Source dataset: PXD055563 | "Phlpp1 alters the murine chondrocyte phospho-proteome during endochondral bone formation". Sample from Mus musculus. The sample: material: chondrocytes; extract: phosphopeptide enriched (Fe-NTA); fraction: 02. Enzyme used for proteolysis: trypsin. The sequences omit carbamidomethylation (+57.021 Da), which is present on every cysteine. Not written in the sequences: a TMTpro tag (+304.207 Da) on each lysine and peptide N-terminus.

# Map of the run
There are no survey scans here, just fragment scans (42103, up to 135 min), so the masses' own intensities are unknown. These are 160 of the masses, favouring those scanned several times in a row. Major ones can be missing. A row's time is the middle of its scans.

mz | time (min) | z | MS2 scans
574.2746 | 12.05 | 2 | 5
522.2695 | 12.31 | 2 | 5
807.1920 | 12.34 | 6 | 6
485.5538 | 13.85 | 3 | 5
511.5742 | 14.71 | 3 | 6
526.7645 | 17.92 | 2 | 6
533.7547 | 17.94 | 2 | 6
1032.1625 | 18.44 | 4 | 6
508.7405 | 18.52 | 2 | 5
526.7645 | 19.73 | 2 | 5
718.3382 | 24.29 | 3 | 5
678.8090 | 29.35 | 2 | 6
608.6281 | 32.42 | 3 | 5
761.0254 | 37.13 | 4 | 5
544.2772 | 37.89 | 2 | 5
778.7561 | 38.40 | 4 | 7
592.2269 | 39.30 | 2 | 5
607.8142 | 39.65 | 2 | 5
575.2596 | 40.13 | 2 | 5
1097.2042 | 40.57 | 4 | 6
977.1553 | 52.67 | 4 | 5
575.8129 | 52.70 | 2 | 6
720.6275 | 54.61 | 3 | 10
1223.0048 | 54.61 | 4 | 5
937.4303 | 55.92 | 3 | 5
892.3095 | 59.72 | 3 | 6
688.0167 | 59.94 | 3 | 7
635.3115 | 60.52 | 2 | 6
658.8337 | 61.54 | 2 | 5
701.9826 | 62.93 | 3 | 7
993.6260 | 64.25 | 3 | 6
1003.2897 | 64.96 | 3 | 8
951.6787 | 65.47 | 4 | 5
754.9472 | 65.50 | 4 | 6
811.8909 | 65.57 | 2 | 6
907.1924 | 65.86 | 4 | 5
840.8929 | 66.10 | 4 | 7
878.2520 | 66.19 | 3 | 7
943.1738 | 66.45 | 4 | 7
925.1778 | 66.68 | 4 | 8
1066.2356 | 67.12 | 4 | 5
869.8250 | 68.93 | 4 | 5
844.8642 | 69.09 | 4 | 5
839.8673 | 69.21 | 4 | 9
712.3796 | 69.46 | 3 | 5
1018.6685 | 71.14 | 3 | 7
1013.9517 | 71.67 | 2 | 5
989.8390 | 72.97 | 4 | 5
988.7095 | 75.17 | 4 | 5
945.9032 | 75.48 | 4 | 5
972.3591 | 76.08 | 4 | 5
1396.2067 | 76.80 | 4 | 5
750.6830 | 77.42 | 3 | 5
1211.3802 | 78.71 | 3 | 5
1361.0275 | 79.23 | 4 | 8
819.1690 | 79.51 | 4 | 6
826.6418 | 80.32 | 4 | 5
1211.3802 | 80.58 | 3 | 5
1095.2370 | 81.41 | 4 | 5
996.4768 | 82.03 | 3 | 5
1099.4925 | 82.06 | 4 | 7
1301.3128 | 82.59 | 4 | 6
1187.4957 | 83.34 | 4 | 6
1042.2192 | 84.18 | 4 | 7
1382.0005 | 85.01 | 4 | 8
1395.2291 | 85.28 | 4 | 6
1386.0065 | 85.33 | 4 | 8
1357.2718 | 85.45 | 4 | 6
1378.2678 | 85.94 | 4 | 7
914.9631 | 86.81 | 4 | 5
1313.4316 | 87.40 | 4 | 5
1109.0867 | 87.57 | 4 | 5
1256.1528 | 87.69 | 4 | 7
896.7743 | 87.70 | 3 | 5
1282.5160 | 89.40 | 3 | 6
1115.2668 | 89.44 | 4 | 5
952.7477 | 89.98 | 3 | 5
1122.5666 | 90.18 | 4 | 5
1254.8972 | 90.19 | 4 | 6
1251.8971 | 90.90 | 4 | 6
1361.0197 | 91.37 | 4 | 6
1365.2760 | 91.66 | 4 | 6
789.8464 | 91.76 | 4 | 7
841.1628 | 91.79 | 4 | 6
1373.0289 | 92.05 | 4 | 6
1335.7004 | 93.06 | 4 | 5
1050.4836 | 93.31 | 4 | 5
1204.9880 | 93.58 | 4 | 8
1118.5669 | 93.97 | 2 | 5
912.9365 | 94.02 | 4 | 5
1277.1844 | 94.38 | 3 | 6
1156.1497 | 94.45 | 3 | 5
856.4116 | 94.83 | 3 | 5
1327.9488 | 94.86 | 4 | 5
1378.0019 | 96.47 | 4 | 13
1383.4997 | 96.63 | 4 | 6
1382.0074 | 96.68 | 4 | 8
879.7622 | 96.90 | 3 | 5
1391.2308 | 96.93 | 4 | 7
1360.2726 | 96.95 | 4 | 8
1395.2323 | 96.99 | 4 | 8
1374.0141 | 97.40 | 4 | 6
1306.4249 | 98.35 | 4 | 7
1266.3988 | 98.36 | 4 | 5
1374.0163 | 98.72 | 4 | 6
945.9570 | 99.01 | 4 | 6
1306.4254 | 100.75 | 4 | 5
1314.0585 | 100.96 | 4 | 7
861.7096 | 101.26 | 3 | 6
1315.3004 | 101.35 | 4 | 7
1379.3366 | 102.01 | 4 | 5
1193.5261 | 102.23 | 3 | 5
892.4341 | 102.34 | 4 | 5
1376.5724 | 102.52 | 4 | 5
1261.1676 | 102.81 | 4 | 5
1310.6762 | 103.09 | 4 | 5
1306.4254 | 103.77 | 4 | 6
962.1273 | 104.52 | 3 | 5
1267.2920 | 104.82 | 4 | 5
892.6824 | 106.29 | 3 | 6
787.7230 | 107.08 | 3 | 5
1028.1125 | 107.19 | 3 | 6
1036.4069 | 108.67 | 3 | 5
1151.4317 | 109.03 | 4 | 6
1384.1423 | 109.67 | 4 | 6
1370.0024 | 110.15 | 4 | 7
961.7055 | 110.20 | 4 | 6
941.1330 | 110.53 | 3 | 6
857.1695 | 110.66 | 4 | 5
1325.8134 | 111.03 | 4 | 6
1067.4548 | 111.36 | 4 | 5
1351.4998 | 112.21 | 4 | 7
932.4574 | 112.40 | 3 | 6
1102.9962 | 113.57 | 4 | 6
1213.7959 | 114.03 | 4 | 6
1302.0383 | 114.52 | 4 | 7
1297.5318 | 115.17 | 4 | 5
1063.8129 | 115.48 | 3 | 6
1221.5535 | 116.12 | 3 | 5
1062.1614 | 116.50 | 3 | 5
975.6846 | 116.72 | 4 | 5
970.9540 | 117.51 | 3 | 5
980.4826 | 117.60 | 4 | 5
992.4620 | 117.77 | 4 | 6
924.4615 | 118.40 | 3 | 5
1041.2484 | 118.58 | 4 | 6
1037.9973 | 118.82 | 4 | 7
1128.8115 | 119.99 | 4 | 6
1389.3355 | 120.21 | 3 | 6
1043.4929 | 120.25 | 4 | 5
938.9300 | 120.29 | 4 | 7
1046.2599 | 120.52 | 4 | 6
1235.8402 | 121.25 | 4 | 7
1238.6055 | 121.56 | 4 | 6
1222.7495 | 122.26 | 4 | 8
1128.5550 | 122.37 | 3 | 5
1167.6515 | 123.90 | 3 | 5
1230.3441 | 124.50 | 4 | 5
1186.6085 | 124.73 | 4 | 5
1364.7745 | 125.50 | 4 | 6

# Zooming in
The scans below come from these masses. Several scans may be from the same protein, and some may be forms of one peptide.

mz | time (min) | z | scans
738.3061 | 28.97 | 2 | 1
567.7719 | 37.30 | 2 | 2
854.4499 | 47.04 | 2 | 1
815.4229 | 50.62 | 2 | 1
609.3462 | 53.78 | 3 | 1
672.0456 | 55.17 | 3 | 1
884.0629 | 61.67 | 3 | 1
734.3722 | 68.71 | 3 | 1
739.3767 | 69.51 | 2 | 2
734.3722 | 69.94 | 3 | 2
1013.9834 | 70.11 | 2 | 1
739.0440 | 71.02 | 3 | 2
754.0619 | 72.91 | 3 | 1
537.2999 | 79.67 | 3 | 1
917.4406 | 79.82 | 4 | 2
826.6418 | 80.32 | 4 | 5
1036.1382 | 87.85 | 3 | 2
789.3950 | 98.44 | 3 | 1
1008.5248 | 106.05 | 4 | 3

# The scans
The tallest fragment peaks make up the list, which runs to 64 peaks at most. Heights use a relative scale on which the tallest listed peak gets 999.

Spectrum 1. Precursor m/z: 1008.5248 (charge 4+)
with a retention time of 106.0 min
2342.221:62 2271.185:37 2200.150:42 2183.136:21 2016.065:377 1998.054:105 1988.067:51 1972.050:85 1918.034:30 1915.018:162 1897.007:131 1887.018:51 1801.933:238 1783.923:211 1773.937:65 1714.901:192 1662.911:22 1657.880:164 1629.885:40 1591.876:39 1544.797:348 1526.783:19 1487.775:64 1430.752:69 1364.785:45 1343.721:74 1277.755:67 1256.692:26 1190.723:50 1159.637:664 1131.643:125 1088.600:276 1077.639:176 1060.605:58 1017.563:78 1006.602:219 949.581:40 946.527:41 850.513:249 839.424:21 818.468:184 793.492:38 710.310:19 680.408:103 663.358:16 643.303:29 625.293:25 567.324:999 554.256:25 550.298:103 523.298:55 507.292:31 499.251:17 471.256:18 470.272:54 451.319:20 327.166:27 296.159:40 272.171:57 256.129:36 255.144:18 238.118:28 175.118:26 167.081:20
Assignment: RLEDQAAAPSSGGLGSLTPSAAGS(+79.97)TSSLAGVGLLPPTPR (0.65); RLEDQAAAPSSGGLGSLTPSAAGST(+79.97)SSLAGVGLLPPTPR (0.30)
Assignments, taking the likeliest candidate: 175.118 (y1+), 238.118 (int(APS-H2O)), 255.144 (y2-NH3+), 256.129 (int(APS)), 272.171 (y2+), 296.159 (int(PPT)), 327.166 (int(AAPS)), 470.272 (y4+), 499.251 (int(PSSGGL)), 550.298 (y5-NH3+), 567.324 (y5+), 663.358 (b10-H2O++), 680.408 (y6+), 793.492 (y7+), 818.468 (b4+), 850.513 (y8+), 946.527 (b5+), 949.581 (y9+), 1006.602 (y10+), 1017.563 (b6+), 1060.605 (y11-NH3+), 1077.639 (y11+), 1088.600 (b7+), 1131.643 (a8+), 1159.637 (b8+), 1190.723 (y12+), 1256.692 (b9+), 1277.755 (y13+), 1343.721 (b10+), 1364.785 (y14+), 1430.752 (b11+), 1487.775 (b12+), 1526.783 (b13-H2O+), 1544.797 (b13+), 1591.876 (y17-H3PO4+), 1629.885 (a14+), 1657.880 (b14+), 1662.911 (y18-H3PO4+), 1714.901 (b15+), 1773.937 (a16+), 1783.923 (b16-H2O+), 1801.933 (b16+), 1887.018 (a17+), 1897.007 (b17-H2O+), 1915.018 (b17+), 1918.034 (y21-H3PO4+), 1988.067 (a18+), 1998.054 (b18-H2O+), 2016.065 (b18+), 2183.136 (b20-NH3+), 2200.150 (b20+), 2271.185 (b21+), 2342.221 (b22+)

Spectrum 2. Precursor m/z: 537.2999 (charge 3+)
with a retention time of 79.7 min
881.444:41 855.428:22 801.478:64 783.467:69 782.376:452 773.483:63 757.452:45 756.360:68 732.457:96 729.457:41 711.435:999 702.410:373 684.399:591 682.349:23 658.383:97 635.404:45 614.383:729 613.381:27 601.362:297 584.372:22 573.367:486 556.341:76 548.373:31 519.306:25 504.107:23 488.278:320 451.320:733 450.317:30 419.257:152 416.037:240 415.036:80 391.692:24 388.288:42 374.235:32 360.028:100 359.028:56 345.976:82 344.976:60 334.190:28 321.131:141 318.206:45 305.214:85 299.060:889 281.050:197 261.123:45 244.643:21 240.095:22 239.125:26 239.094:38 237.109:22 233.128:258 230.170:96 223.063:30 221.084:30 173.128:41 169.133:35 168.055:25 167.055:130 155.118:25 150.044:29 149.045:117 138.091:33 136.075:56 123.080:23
Assignment: NS(+79.97)ITVPYK (0.99)
Assignments: 136.075 (immonium Y), 233.128 (int(PY-CO)), 261.123 (int(PY)), 305.214 (whole tag), 419.257 (b1+), 451.320 (y1+), 488.278 (b2-H3PO4+), 601.362 (b3-H3PO4+), 614.383 (y2+), 702.410 (b4-H3PO4+), 711.435 (y3+), 782.376 (b4-H2O+), 801.478 (b5-H3PO4+), 881.444 (b5-H2O+)

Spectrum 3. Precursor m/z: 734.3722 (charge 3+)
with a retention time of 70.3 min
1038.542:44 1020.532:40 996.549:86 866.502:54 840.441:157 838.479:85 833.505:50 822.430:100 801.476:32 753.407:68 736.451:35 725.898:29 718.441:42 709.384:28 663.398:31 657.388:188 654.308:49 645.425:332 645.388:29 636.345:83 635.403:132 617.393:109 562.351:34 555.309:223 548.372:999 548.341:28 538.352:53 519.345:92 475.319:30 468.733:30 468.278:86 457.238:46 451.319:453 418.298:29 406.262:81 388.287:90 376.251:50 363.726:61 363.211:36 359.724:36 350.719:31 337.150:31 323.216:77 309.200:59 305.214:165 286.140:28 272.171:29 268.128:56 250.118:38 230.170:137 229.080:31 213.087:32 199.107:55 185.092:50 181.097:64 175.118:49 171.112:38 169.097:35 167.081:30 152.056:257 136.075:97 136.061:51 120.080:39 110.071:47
Assignment: YSPTSPTYS(+79.97)PTSPK (0.90)
Assignments: 136.075 (immonium Y), 167.081 (int(SP-H2O)), 171.112 (int(PT-CO)), 181.097 (int(PT-H2O)), 185.092 (int(SP)), 199.107 (int(PT)), 268.128 (int(SPT-H2O)), 286.140 (int(SPT)), 305.214 (whole tag), 309.200 (y3-H2O++), 359.724 (y4-H2O++), 451.319 (y1+), 468.278 (b1+), 548.372 (y2+), 555.309 (b2+), 617.393 (y3-H2O+), 635.403 (y3+), 718.441 (y4-H2O+), 736.451 (y4+), 753.407 (b4+), 822.430 (b5-H2O+), 833.505 (y5+), 840.441 (b5+), 1020.532 (b7-H2O+), 1038.542 (b7+)

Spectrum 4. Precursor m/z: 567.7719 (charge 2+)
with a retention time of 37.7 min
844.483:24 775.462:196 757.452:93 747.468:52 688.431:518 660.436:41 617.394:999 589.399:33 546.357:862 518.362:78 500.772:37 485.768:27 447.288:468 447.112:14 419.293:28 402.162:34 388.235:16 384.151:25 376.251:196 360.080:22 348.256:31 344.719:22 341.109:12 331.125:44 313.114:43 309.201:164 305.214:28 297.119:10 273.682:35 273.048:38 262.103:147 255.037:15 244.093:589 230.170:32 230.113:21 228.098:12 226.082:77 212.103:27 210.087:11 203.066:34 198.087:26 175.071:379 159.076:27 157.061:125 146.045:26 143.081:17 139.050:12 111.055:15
Assignment: AAVAASSS(+79.97)S (0.75); AAVAASSSS(+79.97) (0.25)
Assignments, taking the likeliest candidate: 143.081 (int(AA)), 159.076 (int(AS)), 175.071 (y2-H3PO4+), 212.103 (int(AAS-H2O)), 230.113 (int(AAS)), 255.037 (y2-H2O+), 262.103 (y3-H3PO4+), 273.048 (y2+), 305.214 (whole tag), 348.256 (a1+), 360.080 (y3+), 376.251 (b1+), 419.293 (a2+), 447.112 (y4+), 447.288 (b2+), 518.362 (a3+), 546.357 (b3+), 589.399 (a4+), 617.394 (b4+), 660.436 (a5+), 688.431 (b5+), 747.468 (a6+), 757.452 (b6-H2O+), 775.462 (b6+), 844.483 (b7-H2O+)

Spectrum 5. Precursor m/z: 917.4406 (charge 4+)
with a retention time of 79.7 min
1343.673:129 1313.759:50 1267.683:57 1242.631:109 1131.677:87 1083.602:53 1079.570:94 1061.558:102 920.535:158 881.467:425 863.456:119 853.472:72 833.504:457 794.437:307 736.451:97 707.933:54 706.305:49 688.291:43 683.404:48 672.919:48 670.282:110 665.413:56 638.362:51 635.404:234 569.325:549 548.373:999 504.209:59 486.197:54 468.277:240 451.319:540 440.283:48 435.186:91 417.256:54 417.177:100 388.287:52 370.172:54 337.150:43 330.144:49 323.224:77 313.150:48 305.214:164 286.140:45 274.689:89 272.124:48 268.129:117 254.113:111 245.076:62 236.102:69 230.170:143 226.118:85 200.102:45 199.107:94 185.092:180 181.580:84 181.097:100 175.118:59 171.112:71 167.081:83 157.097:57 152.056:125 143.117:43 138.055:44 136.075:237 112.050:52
Assignment: YTPQSPTYTPSS(+79.97)PSYSPSSPSYSPTSPK (0.30); YTPQSPTYTPSSPSYS(+79.97)PSSPSYSPTSPK (0.30); YTPQSPTYTPSSPSYSPSS(+79.97)PSYSPTSPK (0.20); YTPQSPTYTPS(+79.97)SPSYSPSSPSYSPTSPK (0.05)
Assignments, taking the likeliest candidate: 136.075 (immonium Y), 157.097 (int(SP-CO)), 167.081 (int(SP-H2O)), 171.112 (int(TP-CO)), 181.097 (int(TP-H2O)), 185.092 (int(SP)), 199.107 (int(TP)), 226.118 (int(PQ)), 254.113 (int(SPS-H2O)), 268.129 (int(SPT-H2O)), 272.124 (int(SPS)), 274.689 (y2++), 286.140 (int(SPT)), 305.214 (whole tag), 313.150 (int(PQS)), 417.256 (y5++), 435.186 (int(PSYS)), 440.283 (a1+), 451.319 (y1+), 468.277 (b1+), 548.373 (y2+), 569.325 (b2+), 635.404 (y3+), 736.451 (y4+), 794.437 (b4+), 833.504 (y5+), 853.472 (a5+), 863.456 (b5-H2O+), 881.467 (b5+), 920.535 (y6+), 1061.558 (b7-H2O+), 1079.570 (b7+), 1083.602 (y7+), 1242.631 (b8+), 1267.683 (y9+), 1343.673 (b9+)

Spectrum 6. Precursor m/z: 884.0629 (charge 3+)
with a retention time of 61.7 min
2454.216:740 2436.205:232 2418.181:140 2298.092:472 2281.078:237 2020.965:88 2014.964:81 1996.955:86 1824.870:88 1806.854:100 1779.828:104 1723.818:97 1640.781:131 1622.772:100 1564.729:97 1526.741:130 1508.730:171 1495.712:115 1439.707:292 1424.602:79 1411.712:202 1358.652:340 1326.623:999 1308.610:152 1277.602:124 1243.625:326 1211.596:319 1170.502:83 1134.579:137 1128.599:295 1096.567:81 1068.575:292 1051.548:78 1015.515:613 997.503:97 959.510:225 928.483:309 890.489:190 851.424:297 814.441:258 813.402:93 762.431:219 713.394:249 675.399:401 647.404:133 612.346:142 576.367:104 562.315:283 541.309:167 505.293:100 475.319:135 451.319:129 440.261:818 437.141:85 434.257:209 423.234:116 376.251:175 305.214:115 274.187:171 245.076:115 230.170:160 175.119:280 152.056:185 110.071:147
Assignment: EAGLSQS(+79.97)HDDLSNTTATPS(+79.97)VR (0.98)
Assignments: 110.071 (immonium H), 175.119 (y1+), 274.187 (y2+), 305.214 (whole tag), 434.257 (b1+), 437.141 (int(ATPS(+79.97))), 440.261 (y4-H3PO4+), 505.293 (b2+), 541.309 (y5-H3PO4+), 562.315 (b3+), 612.346 (y6-H3PO4+), 647.404 (a4+), 675.399 (b4+), 713.394 (y7-H3PO4+), 762.431 (b5+), 814.441 (y8-H3PO4+), 890.489 (b6+), 928.483 (y9-H3PO4+), 959.510 (b7-H3PO4+), 1015.515 (y10-H3PO4+), 1096.567 (b8-H3PO4+), 1128.599 (y11-H3PO4+), 1211.596 (b9-H3PO4+), 1243.625 (y12-H3PO4+), 1326.623 (b10-H3PO4+), 1358.652 (y13-H3PO4+), 1424.602 (b10+), 1439.707 (b11-H3PO4+), 1495.712 (y14-H3PO4+), 1526.741 (b12-H3PO4+), 1640.781 (b13-H3PO4+), 2014.964 (b17-H3PO4+)

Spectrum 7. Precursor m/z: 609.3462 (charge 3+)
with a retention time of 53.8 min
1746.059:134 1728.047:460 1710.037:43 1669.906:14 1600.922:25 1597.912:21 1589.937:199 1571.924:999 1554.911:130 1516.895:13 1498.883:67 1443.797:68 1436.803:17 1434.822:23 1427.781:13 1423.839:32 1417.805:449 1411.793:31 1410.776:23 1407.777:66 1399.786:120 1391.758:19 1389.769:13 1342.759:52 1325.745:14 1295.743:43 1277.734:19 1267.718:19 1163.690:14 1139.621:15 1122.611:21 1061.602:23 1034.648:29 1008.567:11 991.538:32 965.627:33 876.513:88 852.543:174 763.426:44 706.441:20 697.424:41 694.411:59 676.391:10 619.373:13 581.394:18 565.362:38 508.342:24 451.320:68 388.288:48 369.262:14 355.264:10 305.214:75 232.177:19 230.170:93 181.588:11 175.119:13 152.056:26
Assignment: KDIS(+79.97)ENK (0.90)
Assignments: 305.214 (whole tag), 369.262 (b1++), 451.320 (y1+), 565.362 (y2+), 676.391 (y3-H2O+), 694.411 (y3+), 763.426 (y4-H3PO4+), 852.543 (b2+), 876.513 (y5-H3PO4+), 965.627 (b3+), 991.538 (y6-H3PO4+), 1034.648 (b4-H3PO4+), 1163.690 (b5-H3PO4+), 1277.734 (b6-H3PO4+)

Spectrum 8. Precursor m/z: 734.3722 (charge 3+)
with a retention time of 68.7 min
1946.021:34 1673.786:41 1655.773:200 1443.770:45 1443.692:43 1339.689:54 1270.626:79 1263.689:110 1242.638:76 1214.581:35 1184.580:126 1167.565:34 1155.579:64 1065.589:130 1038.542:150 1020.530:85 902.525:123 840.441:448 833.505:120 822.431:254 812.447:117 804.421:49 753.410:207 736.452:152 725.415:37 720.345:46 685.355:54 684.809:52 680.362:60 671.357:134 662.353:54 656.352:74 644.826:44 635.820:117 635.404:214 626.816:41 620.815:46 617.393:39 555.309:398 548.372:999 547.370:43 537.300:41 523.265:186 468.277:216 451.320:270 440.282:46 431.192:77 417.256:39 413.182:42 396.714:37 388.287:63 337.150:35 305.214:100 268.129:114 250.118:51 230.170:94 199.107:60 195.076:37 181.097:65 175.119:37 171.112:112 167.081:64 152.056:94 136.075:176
Same precursor as scan 3, but 2 min earlier. Recurring here: scan 3's b4+, b5+, b7+, y1+, y2+, y3+, y4+ and y5+.
Assignment: YSPTSPTYS(+79.97)PTSPK (0.99)
Assignments: 136.075 (immonium Y), 171.112 (int(PT-CO)), 181.097 (int(PT-H2O)), 199.107 (int(PT)), 305.214 (whole tag), 417.256 (y5++), 440.282 (a1+), 451.320 (y1+), 468.277 (b1+), 537.300 (b2-H2O+), 548.372 (y2+), 555.309 (b2+), 617.393 (y3-H2O+), 635.404 (y3+), 725.415 (a4+), 736.452 (y4+), 753.410 (b4+), 812.447 (a5+), 822.431 (b5-H2O+), 833.505 (y5+), 840.441 (b5+), 902.525 (y6-H3PO4+), 1020.530 (b7-H2O+), 1038.542 (b7+), 1065.589 (y7-H3PO4+), 1263.689 (y9-H3PO4+), 1270.626 (b9-H3PO4+)

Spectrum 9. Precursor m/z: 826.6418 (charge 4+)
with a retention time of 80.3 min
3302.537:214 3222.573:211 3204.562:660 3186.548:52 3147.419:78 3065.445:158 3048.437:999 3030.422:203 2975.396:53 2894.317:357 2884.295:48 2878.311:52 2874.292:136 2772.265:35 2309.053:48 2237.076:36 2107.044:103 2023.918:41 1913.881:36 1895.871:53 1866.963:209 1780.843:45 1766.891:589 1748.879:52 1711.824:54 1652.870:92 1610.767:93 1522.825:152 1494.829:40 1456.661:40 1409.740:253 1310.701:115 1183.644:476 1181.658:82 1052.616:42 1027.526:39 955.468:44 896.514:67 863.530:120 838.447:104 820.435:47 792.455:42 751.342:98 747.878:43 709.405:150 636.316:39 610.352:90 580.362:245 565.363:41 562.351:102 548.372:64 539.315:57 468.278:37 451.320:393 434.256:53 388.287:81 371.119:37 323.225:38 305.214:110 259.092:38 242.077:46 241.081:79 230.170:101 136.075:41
Assignment: EEATYGVWAERDS(+79.97)DEERPSFGGK (0.90)
Assignments: 136.075 (immonium Y), 305.214 (whole tag), 434.256 (b1+), 451.320 (y1+), 565.363 (y3+), 747.878 (y11-H3PO4++), 896.514 (y6+), 955.468 (b6+), 1052.616 (y7+), 1181.658 (y8+), 1310.701 (y9+), 1711.824 (b12+), 1780.843 (b13-H3PO4+), 1895.871 (b14-H3PO4+)

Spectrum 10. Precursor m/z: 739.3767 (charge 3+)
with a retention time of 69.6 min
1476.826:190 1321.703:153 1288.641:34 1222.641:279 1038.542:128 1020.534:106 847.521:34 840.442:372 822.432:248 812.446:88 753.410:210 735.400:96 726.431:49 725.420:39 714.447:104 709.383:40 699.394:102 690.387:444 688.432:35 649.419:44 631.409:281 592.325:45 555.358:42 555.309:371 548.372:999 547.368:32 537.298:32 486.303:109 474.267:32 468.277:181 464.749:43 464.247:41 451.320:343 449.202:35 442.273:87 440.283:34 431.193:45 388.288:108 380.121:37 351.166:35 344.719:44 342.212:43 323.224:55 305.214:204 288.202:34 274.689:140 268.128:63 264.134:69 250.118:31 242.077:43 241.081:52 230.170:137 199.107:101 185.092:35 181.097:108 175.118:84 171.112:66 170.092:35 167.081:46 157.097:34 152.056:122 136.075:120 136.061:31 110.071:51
Assignment: YSPTSPTYS(+79.97)PTTPK picked at isotope +1 (0.50); YSPTSPTYSPT(+79.97)TPK picked at isotope +1 (0.25); YSPTSPTYSPTT(+79.97)PK picked at isotope +1 (0.15)
Assignments, taking the likeliest candidate: 136.075 (immonium Y), 157.097 (int(SP-CO)), 167.081 (int(SP-H2O)), 171.112 (int(PT-CO)), 181.097 (int(PT-H2O)), 185.092 (int(SP)), 199.107 (int(PT)), 274.689 (y2++), 305.214 (whole tag), 440.283 (a1+), 449.202 (int(SPTY)), 451.320 (y1+), 468.277 (b1+), 537.298 (b2-H2O+), 548.372 (y2+), 555.309 (b2+), 631.409 (y3-H2O+), 649.419 (y3+), 725.420 (a4+), 735.400 (b4-H2O+), 753.410 (b4+), 812.446 (a5+), 822.432 (b5-H2O+), 840.442 (b5+), 847.521 (y5+), 1020.534 (b7-H2O+), 1038.542 (b7+)

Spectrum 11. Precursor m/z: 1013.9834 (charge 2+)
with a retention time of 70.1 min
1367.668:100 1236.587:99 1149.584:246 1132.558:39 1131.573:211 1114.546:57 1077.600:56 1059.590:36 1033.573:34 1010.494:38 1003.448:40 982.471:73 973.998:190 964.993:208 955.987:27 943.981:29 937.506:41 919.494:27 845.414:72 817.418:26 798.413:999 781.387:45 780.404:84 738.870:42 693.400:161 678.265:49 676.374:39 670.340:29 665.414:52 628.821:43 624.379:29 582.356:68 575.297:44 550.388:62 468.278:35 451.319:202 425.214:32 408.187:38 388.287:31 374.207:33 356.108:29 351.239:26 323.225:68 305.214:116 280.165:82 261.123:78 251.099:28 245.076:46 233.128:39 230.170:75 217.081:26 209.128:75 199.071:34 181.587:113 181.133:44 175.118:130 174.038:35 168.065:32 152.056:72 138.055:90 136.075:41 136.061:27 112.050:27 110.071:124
Assignment: YRS(+79.97)PEPDPYLSYR (0.99)
Assignments: 136.075 (immonium Y), 175.118 (y1+), 233.128 (int(PY-CO)), 261.123 (int(PY)), 305.214 (whole tag), 374.207 (int(PYL)), 408.187 (y3-NH3+), 425.214 (y3+), 468.278 (b1+), 624.379 (b2+), 693.400 (b3-H3PO4+), 780.404 (y6-H2O+), 781.387 (y6-NH3+), 798.413 (y6+), 919.494 (b5-H3PO4+), 964.993 (precursor-H3PO4++), 1010.494 (y8+), 1131.573 (b7-H3PO4+), 1236.587 (y10+)

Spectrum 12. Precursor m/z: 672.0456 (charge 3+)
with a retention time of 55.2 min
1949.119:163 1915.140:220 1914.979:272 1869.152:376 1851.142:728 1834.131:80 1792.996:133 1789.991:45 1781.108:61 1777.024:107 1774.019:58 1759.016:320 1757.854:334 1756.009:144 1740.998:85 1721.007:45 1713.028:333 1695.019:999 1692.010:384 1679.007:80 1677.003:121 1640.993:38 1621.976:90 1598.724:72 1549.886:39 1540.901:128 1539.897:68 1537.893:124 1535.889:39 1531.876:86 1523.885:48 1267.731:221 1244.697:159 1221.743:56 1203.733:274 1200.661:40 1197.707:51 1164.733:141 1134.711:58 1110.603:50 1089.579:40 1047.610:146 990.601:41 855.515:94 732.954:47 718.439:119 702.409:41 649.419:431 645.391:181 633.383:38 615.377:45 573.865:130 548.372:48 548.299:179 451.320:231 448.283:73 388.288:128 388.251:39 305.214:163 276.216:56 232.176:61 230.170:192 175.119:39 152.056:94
Assignment: M(+15.99)NLSKS(+79.97)PTK (0.85); M(+15.99)NLS(+79.97)KSPTK (0.05)
Assignments, taking the likeliest candidate: 305.214 (whole tag), 451.320 (y1+), 615.377 (b3-CH4SO+), 649.419 (y3+), 702.409 (b4-CH4SO+), 718.439 (y4-H3PO4+), 732.954 (y8-H3PO4++), 1134.711 (b5-CH4SO+), 1267.731 (b6-H3PO4+)

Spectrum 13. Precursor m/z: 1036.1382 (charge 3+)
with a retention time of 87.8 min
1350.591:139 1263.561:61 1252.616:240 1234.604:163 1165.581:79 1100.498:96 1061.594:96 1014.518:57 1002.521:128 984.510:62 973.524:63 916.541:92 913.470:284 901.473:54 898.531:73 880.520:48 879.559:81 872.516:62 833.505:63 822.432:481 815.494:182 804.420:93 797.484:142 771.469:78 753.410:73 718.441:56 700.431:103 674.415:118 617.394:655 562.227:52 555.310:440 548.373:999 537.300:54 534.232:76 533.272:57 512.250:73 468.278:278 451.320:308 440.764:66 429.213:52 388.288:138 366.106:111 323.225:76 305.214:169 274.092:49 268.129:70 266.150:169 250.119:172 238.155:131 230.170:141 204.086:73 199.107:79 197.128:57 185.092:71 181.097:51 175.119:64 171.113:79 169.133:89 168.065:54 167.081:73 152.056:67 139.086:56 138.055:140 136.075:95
Assignment: YSPTS(+79.97)PTYS(+79.97)PTSPVYTPTS(+79.97)PK (0.45); YSPTS(+79.97)PT(+79.97)YSPTSPVYTPTS(+79.97)PK (0.30); YSPTS(+79.97)PTYSPTS(+79.97)PVYTPTS(+79.97)PK (0.10); YSPTS(+79.97)PTY(+79.97)SPTSPVYTPTS(+79.97)PK (0.05)
Assignments, taking the likeliest candidate: 136.075 (immonium Y), 167.081 (int(SP-H2O)), 169.133 (int(PV-CO)), 171.113 (int(PT-CO)), 181.097 (int(PT-H2O)), 185.092 (int(SP)), 197.128 (int(PV)), 199.107 (int(PT)), 305.214 (whole tag), 366.106 (int(PTS(+79.97))), 451.320 (y1+), 468.278 (b1+), 537.300 (b2-H2O+), 548.373 (y2+), 555.310 (b2+), 617.394 (y3-H3PO4+), 718.441 (y4-H3PO4+), 753.410 (b4+), 815.494 (y5-H3PO4+), 822.432 (b5-H3PO4+), 913.470 (y5+), 916.541 (y6-H3PO4+), 1014.518 (y6+), 1100.498 (b7-H2O+), 1263.561 (b8-H2O+), 1350.591 (b9-H3PO4+)

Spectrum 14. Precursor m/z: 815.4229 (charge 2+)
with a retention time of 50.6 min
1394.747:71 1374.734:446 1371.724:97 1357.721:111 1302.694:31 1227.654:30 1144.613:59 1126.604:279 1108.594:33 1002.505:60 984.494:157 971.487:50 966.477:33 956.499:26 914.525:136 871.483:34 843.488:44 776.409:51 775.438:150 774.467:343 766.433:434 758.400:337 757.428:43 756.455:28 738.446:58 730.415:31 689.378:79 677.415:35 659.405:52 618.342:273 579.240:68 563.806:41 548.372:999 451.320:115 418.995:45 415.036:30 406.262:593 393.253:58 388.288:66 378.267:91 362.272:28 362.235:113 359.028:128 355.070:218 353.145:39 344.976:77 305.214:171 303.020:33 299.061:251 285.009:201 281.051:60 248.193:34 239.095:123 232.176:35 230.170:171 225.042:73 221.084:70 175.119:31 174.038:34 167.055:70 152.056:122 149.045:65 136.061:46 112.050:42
Assignment: TPDAS(+79.97)PEPK (0.99)
Assignments: 305.214 (whole tag), 378.267 (a1+), 406.262 (b1+), 451.320 (y1+), 548.372 (y2+), 563.806 (y8-H3PO4++), 618.342 (b3+), 659.405 (y3-H2O+), 677.415 (y3+), 689.378 (b4+), 756.455 (y4-H2O+), 758.400 (b5-H3PO4+), 766.433 (precursor-H3PO4++), 774.467 (y4+), 843.488 (y5-H3PO4+), 914.525 (y6-H3PO4+), 984.494 (b7-H3PO4+), 1126.604 (y8-H3PO4+)

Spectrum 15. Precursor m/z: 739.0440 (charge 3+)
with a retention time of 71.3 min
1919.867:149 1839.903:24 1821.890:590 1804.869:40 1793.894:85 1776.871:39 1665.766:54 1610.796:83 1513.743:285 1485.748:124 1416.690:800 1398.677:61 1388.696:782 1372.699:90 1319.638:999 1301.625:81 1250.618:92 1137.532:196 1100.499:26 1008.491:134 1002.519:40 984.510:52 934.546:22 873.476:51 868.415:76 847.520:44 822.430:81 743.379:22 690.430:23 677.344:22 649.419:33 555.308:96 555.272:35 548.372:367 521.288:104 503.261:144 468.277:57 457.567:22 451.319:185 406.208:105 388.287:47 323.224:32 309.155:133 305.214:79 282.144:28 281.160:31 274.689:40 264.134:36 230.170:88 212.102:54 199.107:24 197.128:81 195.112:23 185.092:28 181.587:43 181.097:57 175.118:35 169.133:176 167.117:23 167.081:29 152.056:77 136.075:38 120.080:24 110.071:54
Assignment: YSPTS(+79.97)PTYSPTTPK (0.75); YSPT(+79.97)SPTYSPTTPK (0.10)
Assignments, taking the likeliest candidate: 136.075 (immonium Y), 274.689 (y2++), 305.214 (whole tag), 451.319 (y1+), 468.277 (b1+), 548.372 (y2+), 555.308 (b2+), 649.419 (y3+), 822.430 (b5-H3PO4+), 847.520 (y5+), 934.546 (y6+), 1100.499 (b7-H2O+)

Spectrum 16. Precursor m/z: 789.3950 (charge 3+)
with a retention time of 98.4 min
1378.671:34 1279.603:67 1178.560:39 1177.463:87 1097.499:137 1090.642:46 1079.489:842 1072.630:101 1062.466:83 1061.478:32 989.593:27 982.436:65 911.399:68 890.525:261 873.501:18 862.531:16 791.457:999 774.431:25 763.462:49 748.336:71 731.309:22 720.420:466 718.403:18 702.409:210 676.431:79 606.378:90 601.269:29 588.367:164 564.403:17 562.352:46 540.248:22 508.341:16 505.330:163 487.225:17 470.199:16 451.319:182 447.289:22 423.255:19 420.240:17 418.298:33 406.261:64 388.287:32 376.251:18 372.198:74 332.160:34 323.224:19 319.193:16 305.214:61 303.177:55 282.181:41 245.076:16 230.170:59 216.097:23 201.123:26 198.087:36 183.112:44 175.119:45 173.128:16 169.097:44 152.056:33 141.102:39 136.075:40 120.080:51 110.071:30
Assignment: TVTNAVVTVPAYFNDS(+79.97)QR (0.99)
Assignments: 120.080 (immonium F), 136.075 (immonium Y), 141.102 (int(PA-CO)), 169.097 (int(PA)), 173.128 (int(VT-CO)), 175.119 (y1+), 183.112 (int(VT-H2O)), 198.087 (int(TN-H2O)), 201.123 (int(VT)), 216.097 (int(TN)), 303.177 (y2+), 305.214 (whole tag), 332.160 (int(PAY)), 372.198 (y3-H3PO4+), 406.261 (b1+), 487.225 (y4-H3PO4+), 505.330 (b2+), 540.248 (y9-H3PO4++), 588.367 (b3-H2O+), 601.269 (y5-H3PO4+), 606.378 (b3+), 702.409 (b4-H2O+), 720.420 (b4+), 748.336 (y6-H3PO4+), 763.462 (a5+), 774.431 (b5-NH3+), 791.457 (b5+), 862.531 (a6+), 873.501 (b6-NH3+), 890.525 (b6+), 911.399 (y7-H3PO4+), 982.436 (y8-H3PO4+), 989.593 (b7+), 1072.630 (b8-H2O+), 1079.489 (y9-H3PO4+), 1090.642 (b8+), 1177.463 (y9+), 1178.560 (y10-H3PO4+), 1279.603 (y11-H3PO4+), 1378.671 (y12-H3PO4+)

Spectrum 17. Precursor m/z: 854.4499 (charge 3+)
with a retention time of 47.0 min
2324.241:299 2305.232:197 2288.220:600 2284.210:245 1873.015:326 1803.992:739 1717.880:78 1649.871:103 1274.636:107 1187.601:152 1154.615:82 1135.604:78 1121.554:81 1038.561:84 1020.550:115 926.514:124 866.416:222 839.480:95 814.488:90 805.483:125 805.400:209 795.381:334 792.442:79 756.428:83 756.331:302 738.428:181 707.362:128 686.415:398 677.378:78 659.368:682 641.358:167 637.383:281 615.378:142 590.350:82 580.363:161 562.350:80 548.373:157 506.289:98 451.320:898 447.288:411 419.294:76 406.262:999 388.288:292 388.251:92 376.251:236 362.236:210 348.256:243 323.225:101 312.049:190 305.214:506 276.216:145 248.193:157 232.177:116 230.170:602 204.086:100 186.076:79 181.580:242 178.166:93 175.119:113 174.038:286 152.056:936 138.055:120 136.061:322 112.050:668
Assignment: TPSS(+79.97)PKSSSSSTTGEK picked at isotope +1 (0.80); TPSSPKS(+79.97)SSSSTTGEK picked at isotope +1 (0.15)
Assignments, taking the likeliest candidate: 305.214 (whole tag), 406.262 (b1+), 451.320 (y1+), 562.350 (a3+), 580.363 (y2+), 590.350 (b3+), 637.383 (y3+), 659.368 (b4-H3PO4+), 738.428 (y4+), 756.428 (b5-H3PO4+), 839.480 (y5+), 926.514 (y6+), 1187.601 (y9+), 1274.636 (y10+), 1803.992 (y12+), 1873.015 (y13-H3PO4+)

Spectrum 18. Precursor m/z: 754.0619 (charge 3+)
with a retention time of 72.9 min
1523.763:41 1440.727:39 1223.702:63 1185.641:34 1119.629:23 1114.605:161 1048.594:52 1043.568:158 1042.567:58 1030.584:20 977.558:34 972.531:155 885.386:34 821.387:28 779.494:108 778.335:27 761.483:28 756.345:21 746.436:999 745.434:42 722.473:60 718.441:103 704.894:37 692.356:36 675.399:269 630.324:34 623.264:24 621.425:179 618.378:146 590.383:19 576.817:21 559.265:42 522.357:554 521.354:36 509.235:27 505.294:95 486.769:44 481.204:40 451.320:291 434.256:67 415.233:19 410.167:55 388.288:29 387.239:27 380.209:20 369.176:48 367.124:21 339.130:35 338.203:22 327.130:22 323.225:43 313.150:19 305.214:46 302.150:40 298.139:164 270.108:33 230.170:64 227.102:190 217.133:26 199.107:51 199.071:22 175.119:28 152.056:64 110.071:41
Assignment: EALGAPEAAAS(+79.97)EGTVAK (0.99)
Assignments: 199.107 (int(PE-CO)), 227.102 (int(PE)), 298.139 (int(APE)), 305.214 (whole tag), 369.176 (int(APEA)), 434.256 (b1+), 451.320 (y1+), 505.294 (b2+), 522.357 (y2+), 590.383 (a3+), 618.378 (b3+), 621.425 (y3+), 675.399 (b4+), 718.441 (a5+), 722.473 (y4+), 746.436 (b5+), 761.483 (y5-H2O+), 779.494 (y5+), 972.531 (b7+), 977.558 (y7-H3PO4+), 1043.568 (b8+), 1048.594 (y8-H3PO4+), 1114.605 (b9+), 1119.629 (y9-H3PO4+), 1185.641 (b10+), 1440.727 (b13-H3PO4+)

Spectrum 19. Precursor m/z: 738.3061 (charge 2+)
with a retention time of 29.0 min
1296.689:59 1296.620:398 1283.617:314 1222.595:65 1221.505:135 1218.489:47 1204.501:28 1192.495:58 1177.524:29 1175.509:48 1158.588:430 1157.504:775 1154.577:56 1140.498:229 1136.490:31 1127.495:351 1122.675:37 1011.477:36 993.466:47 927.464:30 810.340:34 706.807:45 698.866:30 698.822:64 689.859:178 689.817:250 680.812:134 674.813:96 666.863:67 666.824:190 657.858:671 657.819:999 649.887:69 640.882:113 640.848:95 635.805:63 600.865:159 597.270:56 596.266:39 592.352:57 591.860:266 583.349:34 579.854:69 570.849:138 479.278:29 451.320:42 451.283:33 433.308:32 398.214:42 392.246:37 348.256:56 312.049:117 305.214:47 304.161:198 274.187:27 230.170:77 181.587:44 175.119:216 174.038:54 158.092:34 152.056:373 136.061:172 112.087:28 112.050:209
Assignment: SSM(+15.99)S(+79.97)SYEER (0.55); SSM(+15.99)SS(+79.97)YEER (0.30)
Assignments, taking the likeliest candidate: 112.087 (immonium R-NH3), 158.092 (y1-NH3+), 175.119 (y1+), 304.161 (y2+), 305.214 (whole tag), 392.246 (b1+), 451.283 (a2+), 479.278 (b2+), 596.266 (y4+)

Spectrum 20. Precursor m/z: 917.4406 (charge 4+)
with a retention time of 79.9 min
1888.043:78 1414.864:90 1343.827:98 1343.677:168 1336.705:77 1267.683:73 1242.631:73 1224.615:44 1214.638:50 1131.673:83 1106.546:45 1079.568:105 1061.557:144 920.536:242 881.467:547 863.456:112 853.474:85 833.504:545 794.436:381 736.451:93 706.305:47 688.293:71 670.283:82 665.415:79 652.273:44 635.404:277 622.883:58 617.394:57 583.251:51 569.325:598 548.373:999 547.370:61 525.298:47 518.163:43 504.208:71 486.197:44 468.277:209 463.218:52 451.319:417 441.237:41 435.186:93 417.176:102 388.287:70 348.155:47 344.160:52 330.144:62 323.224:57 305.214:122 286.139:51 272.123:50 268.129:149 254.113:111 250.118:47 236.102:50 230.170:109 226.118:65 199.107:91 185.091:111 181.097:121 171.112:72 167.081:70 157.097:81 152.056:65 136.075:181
Assignment: YTPQSPTYTPSSPSYSPSS(+79.97)PSYSPTSPK (0.45); YTPQSPTYTPSS(+79.97)PSYSPSSPSYSPTSPK (0.20); YTPQSPTYTPSSPSYS(+79.97)PSSPSYSPTSPK (0.20)
Assignments, taking the likeliest candidate: 136.075 (immonium Y), 157.097 (int(SP-CO)), 167.081 (int(SP-H2O)), 171.112 (int(TP-CO)), 181.097 (int(TP-H2O)), 185.091 (int(SP)), 199.107 (int(TP)), 226.118 (int(PQ)), 254.113 (int(PSS-H2O)), 268.129 (int(SPT-H2O)), 272.123 (int(PSS)), 286.139 (int(SPT)), 305.214 (whole tag), 330.144 (int(PSY-H2O)), 348.155 (int(PSY)), 435.186 (int(SPSY)), 451.319 (y1+), 463.218 (int(PTYT)), 468.277 (b1+), 548.373 (y2+), 569.325 (b2+), 617.394 (y3-H2O+), 635.404 (y3+), 736.451 (y4+), 794.436 (b4+), 833.504 (y5+), 853.474 (a5+), 863.456 (b5-H2O+), 881.467 (b5+), 920.536 (y6+), 1061.557 (b7-H2O+), 1079.568 (b7+), 1214.638 (a8+), 1224.615 (b8-H2O+), 1242.631 (b8+), 1267.683 (y9+), 1336.705 (y10-H3PO4+), 1343.677 (b9+)

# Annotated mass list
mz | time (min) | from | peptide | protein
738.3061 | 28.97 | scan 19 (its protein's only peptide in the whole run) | SSM(+15.99)S(+79.97)SYEER (site uncertain) | Fez2 (rests on one peptide)
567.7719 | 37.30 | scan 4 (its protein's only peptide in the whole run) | AAVAASSS(+79.97)S (site uncertain) | Arid1b (or a close relative) (rests on one peptide)
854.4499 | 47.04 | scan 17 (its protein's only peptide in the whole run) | TPSS(+79.97)PKSSSSSTTGEK picked at isotope +1 (site uncertain) | Arid1b (rests on one peptide)
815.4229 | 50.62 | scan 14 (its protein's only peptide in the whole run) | TPDAS(+79.97)PEPK | Psmd1 (rests on one peptide)
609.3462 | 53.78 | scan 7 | KDIS(+79.97)ENK | Hspa8
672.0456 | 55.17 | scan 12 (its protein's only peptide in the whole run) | M(+15.99)NLSKS(+79.97)PTK (site uncertain) | Znf326 (rests on one peptide)
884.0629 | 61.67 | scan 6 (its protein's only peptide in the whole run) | EAGLSQS(+79.97)HDDLSNTTATPS(+79.97)VR | C2cd2l (rests on one peptide)
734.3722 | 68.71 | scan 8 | YSPTSPTYS(+79.97)PTSPK | Polr2a
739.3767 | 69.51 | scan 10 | YSPTSPTYS(+79.97)PTTPK picked at isotope +1 (site uncertain) | Polr2a
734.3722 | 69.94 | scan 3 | YSPTSPTYS(+79.97)PTSPK | Polr2a
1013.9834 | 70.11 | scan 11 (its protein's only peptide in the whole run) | YRS(+79.97)PEPDPYLSYR | Clk3 (rests on one peptide)
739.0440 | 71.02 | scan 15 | YSPTS(+79.97)PTYSPTTPK (site uncertain) | Polr2a
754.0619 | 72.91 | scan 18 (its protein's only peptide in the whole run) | EALGAPEAAAS(+79.97)EGTVAK | Utp20 (rests on one peptide)
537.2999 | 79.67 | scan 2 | NS(+79.97)ITVPYK | Pura
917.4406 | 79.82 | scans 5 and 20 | YTPQSPTYTPSSPSYSPSS(+79.97)PSYSPTSPK (site uncertain) | Polr2a
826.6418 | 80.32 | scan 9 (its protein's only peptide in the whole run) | EEATYGVWAERDS(+79.97)DEERPSFGGK | Tfip11 (rests on one peptide)
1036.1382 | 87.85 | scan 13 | YSPTS(+79.97)PTYS(+79.97)PTSPVYTPTS(+79.97)PK (site uncertain) | Polr2a
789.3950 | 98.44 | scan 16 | TVTNAVVTVPAYFNDS(+79.97)QR | Hspa8
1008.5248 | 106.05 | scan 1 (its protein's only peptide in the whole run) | RLEDQAAAPSSGGLGSLTPSAAGS(+79.97)TSSLAGVGLLPPTPR (site uncertain) | Kank2 (rests on one peptide)

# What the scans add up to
- Scans 3, 5, 8, 10, 13, 15 and 20: 4 peptides of DNA-directed RNA polymerase II subunit RPB1 (Polr2a, P08775). These scans cover residues 1811-1838 and 1874-1922 of its 1970 residues.
- Scans 4 and 17: 2 peptides of AT-rich interactive domain-containing protein 1B (Arid1b, E9Q4N7). These scans cover residues 108-116 and 1098-1113 of its 2306 residues. 1 of the peptides could also come from a close relative.
- Scans 7 and 16: 2 peptides of Heat shock cognate 71 kDa protein (Hspa8, P63017). These scans cover residues 138-155 and 251-257 of its 646 residues.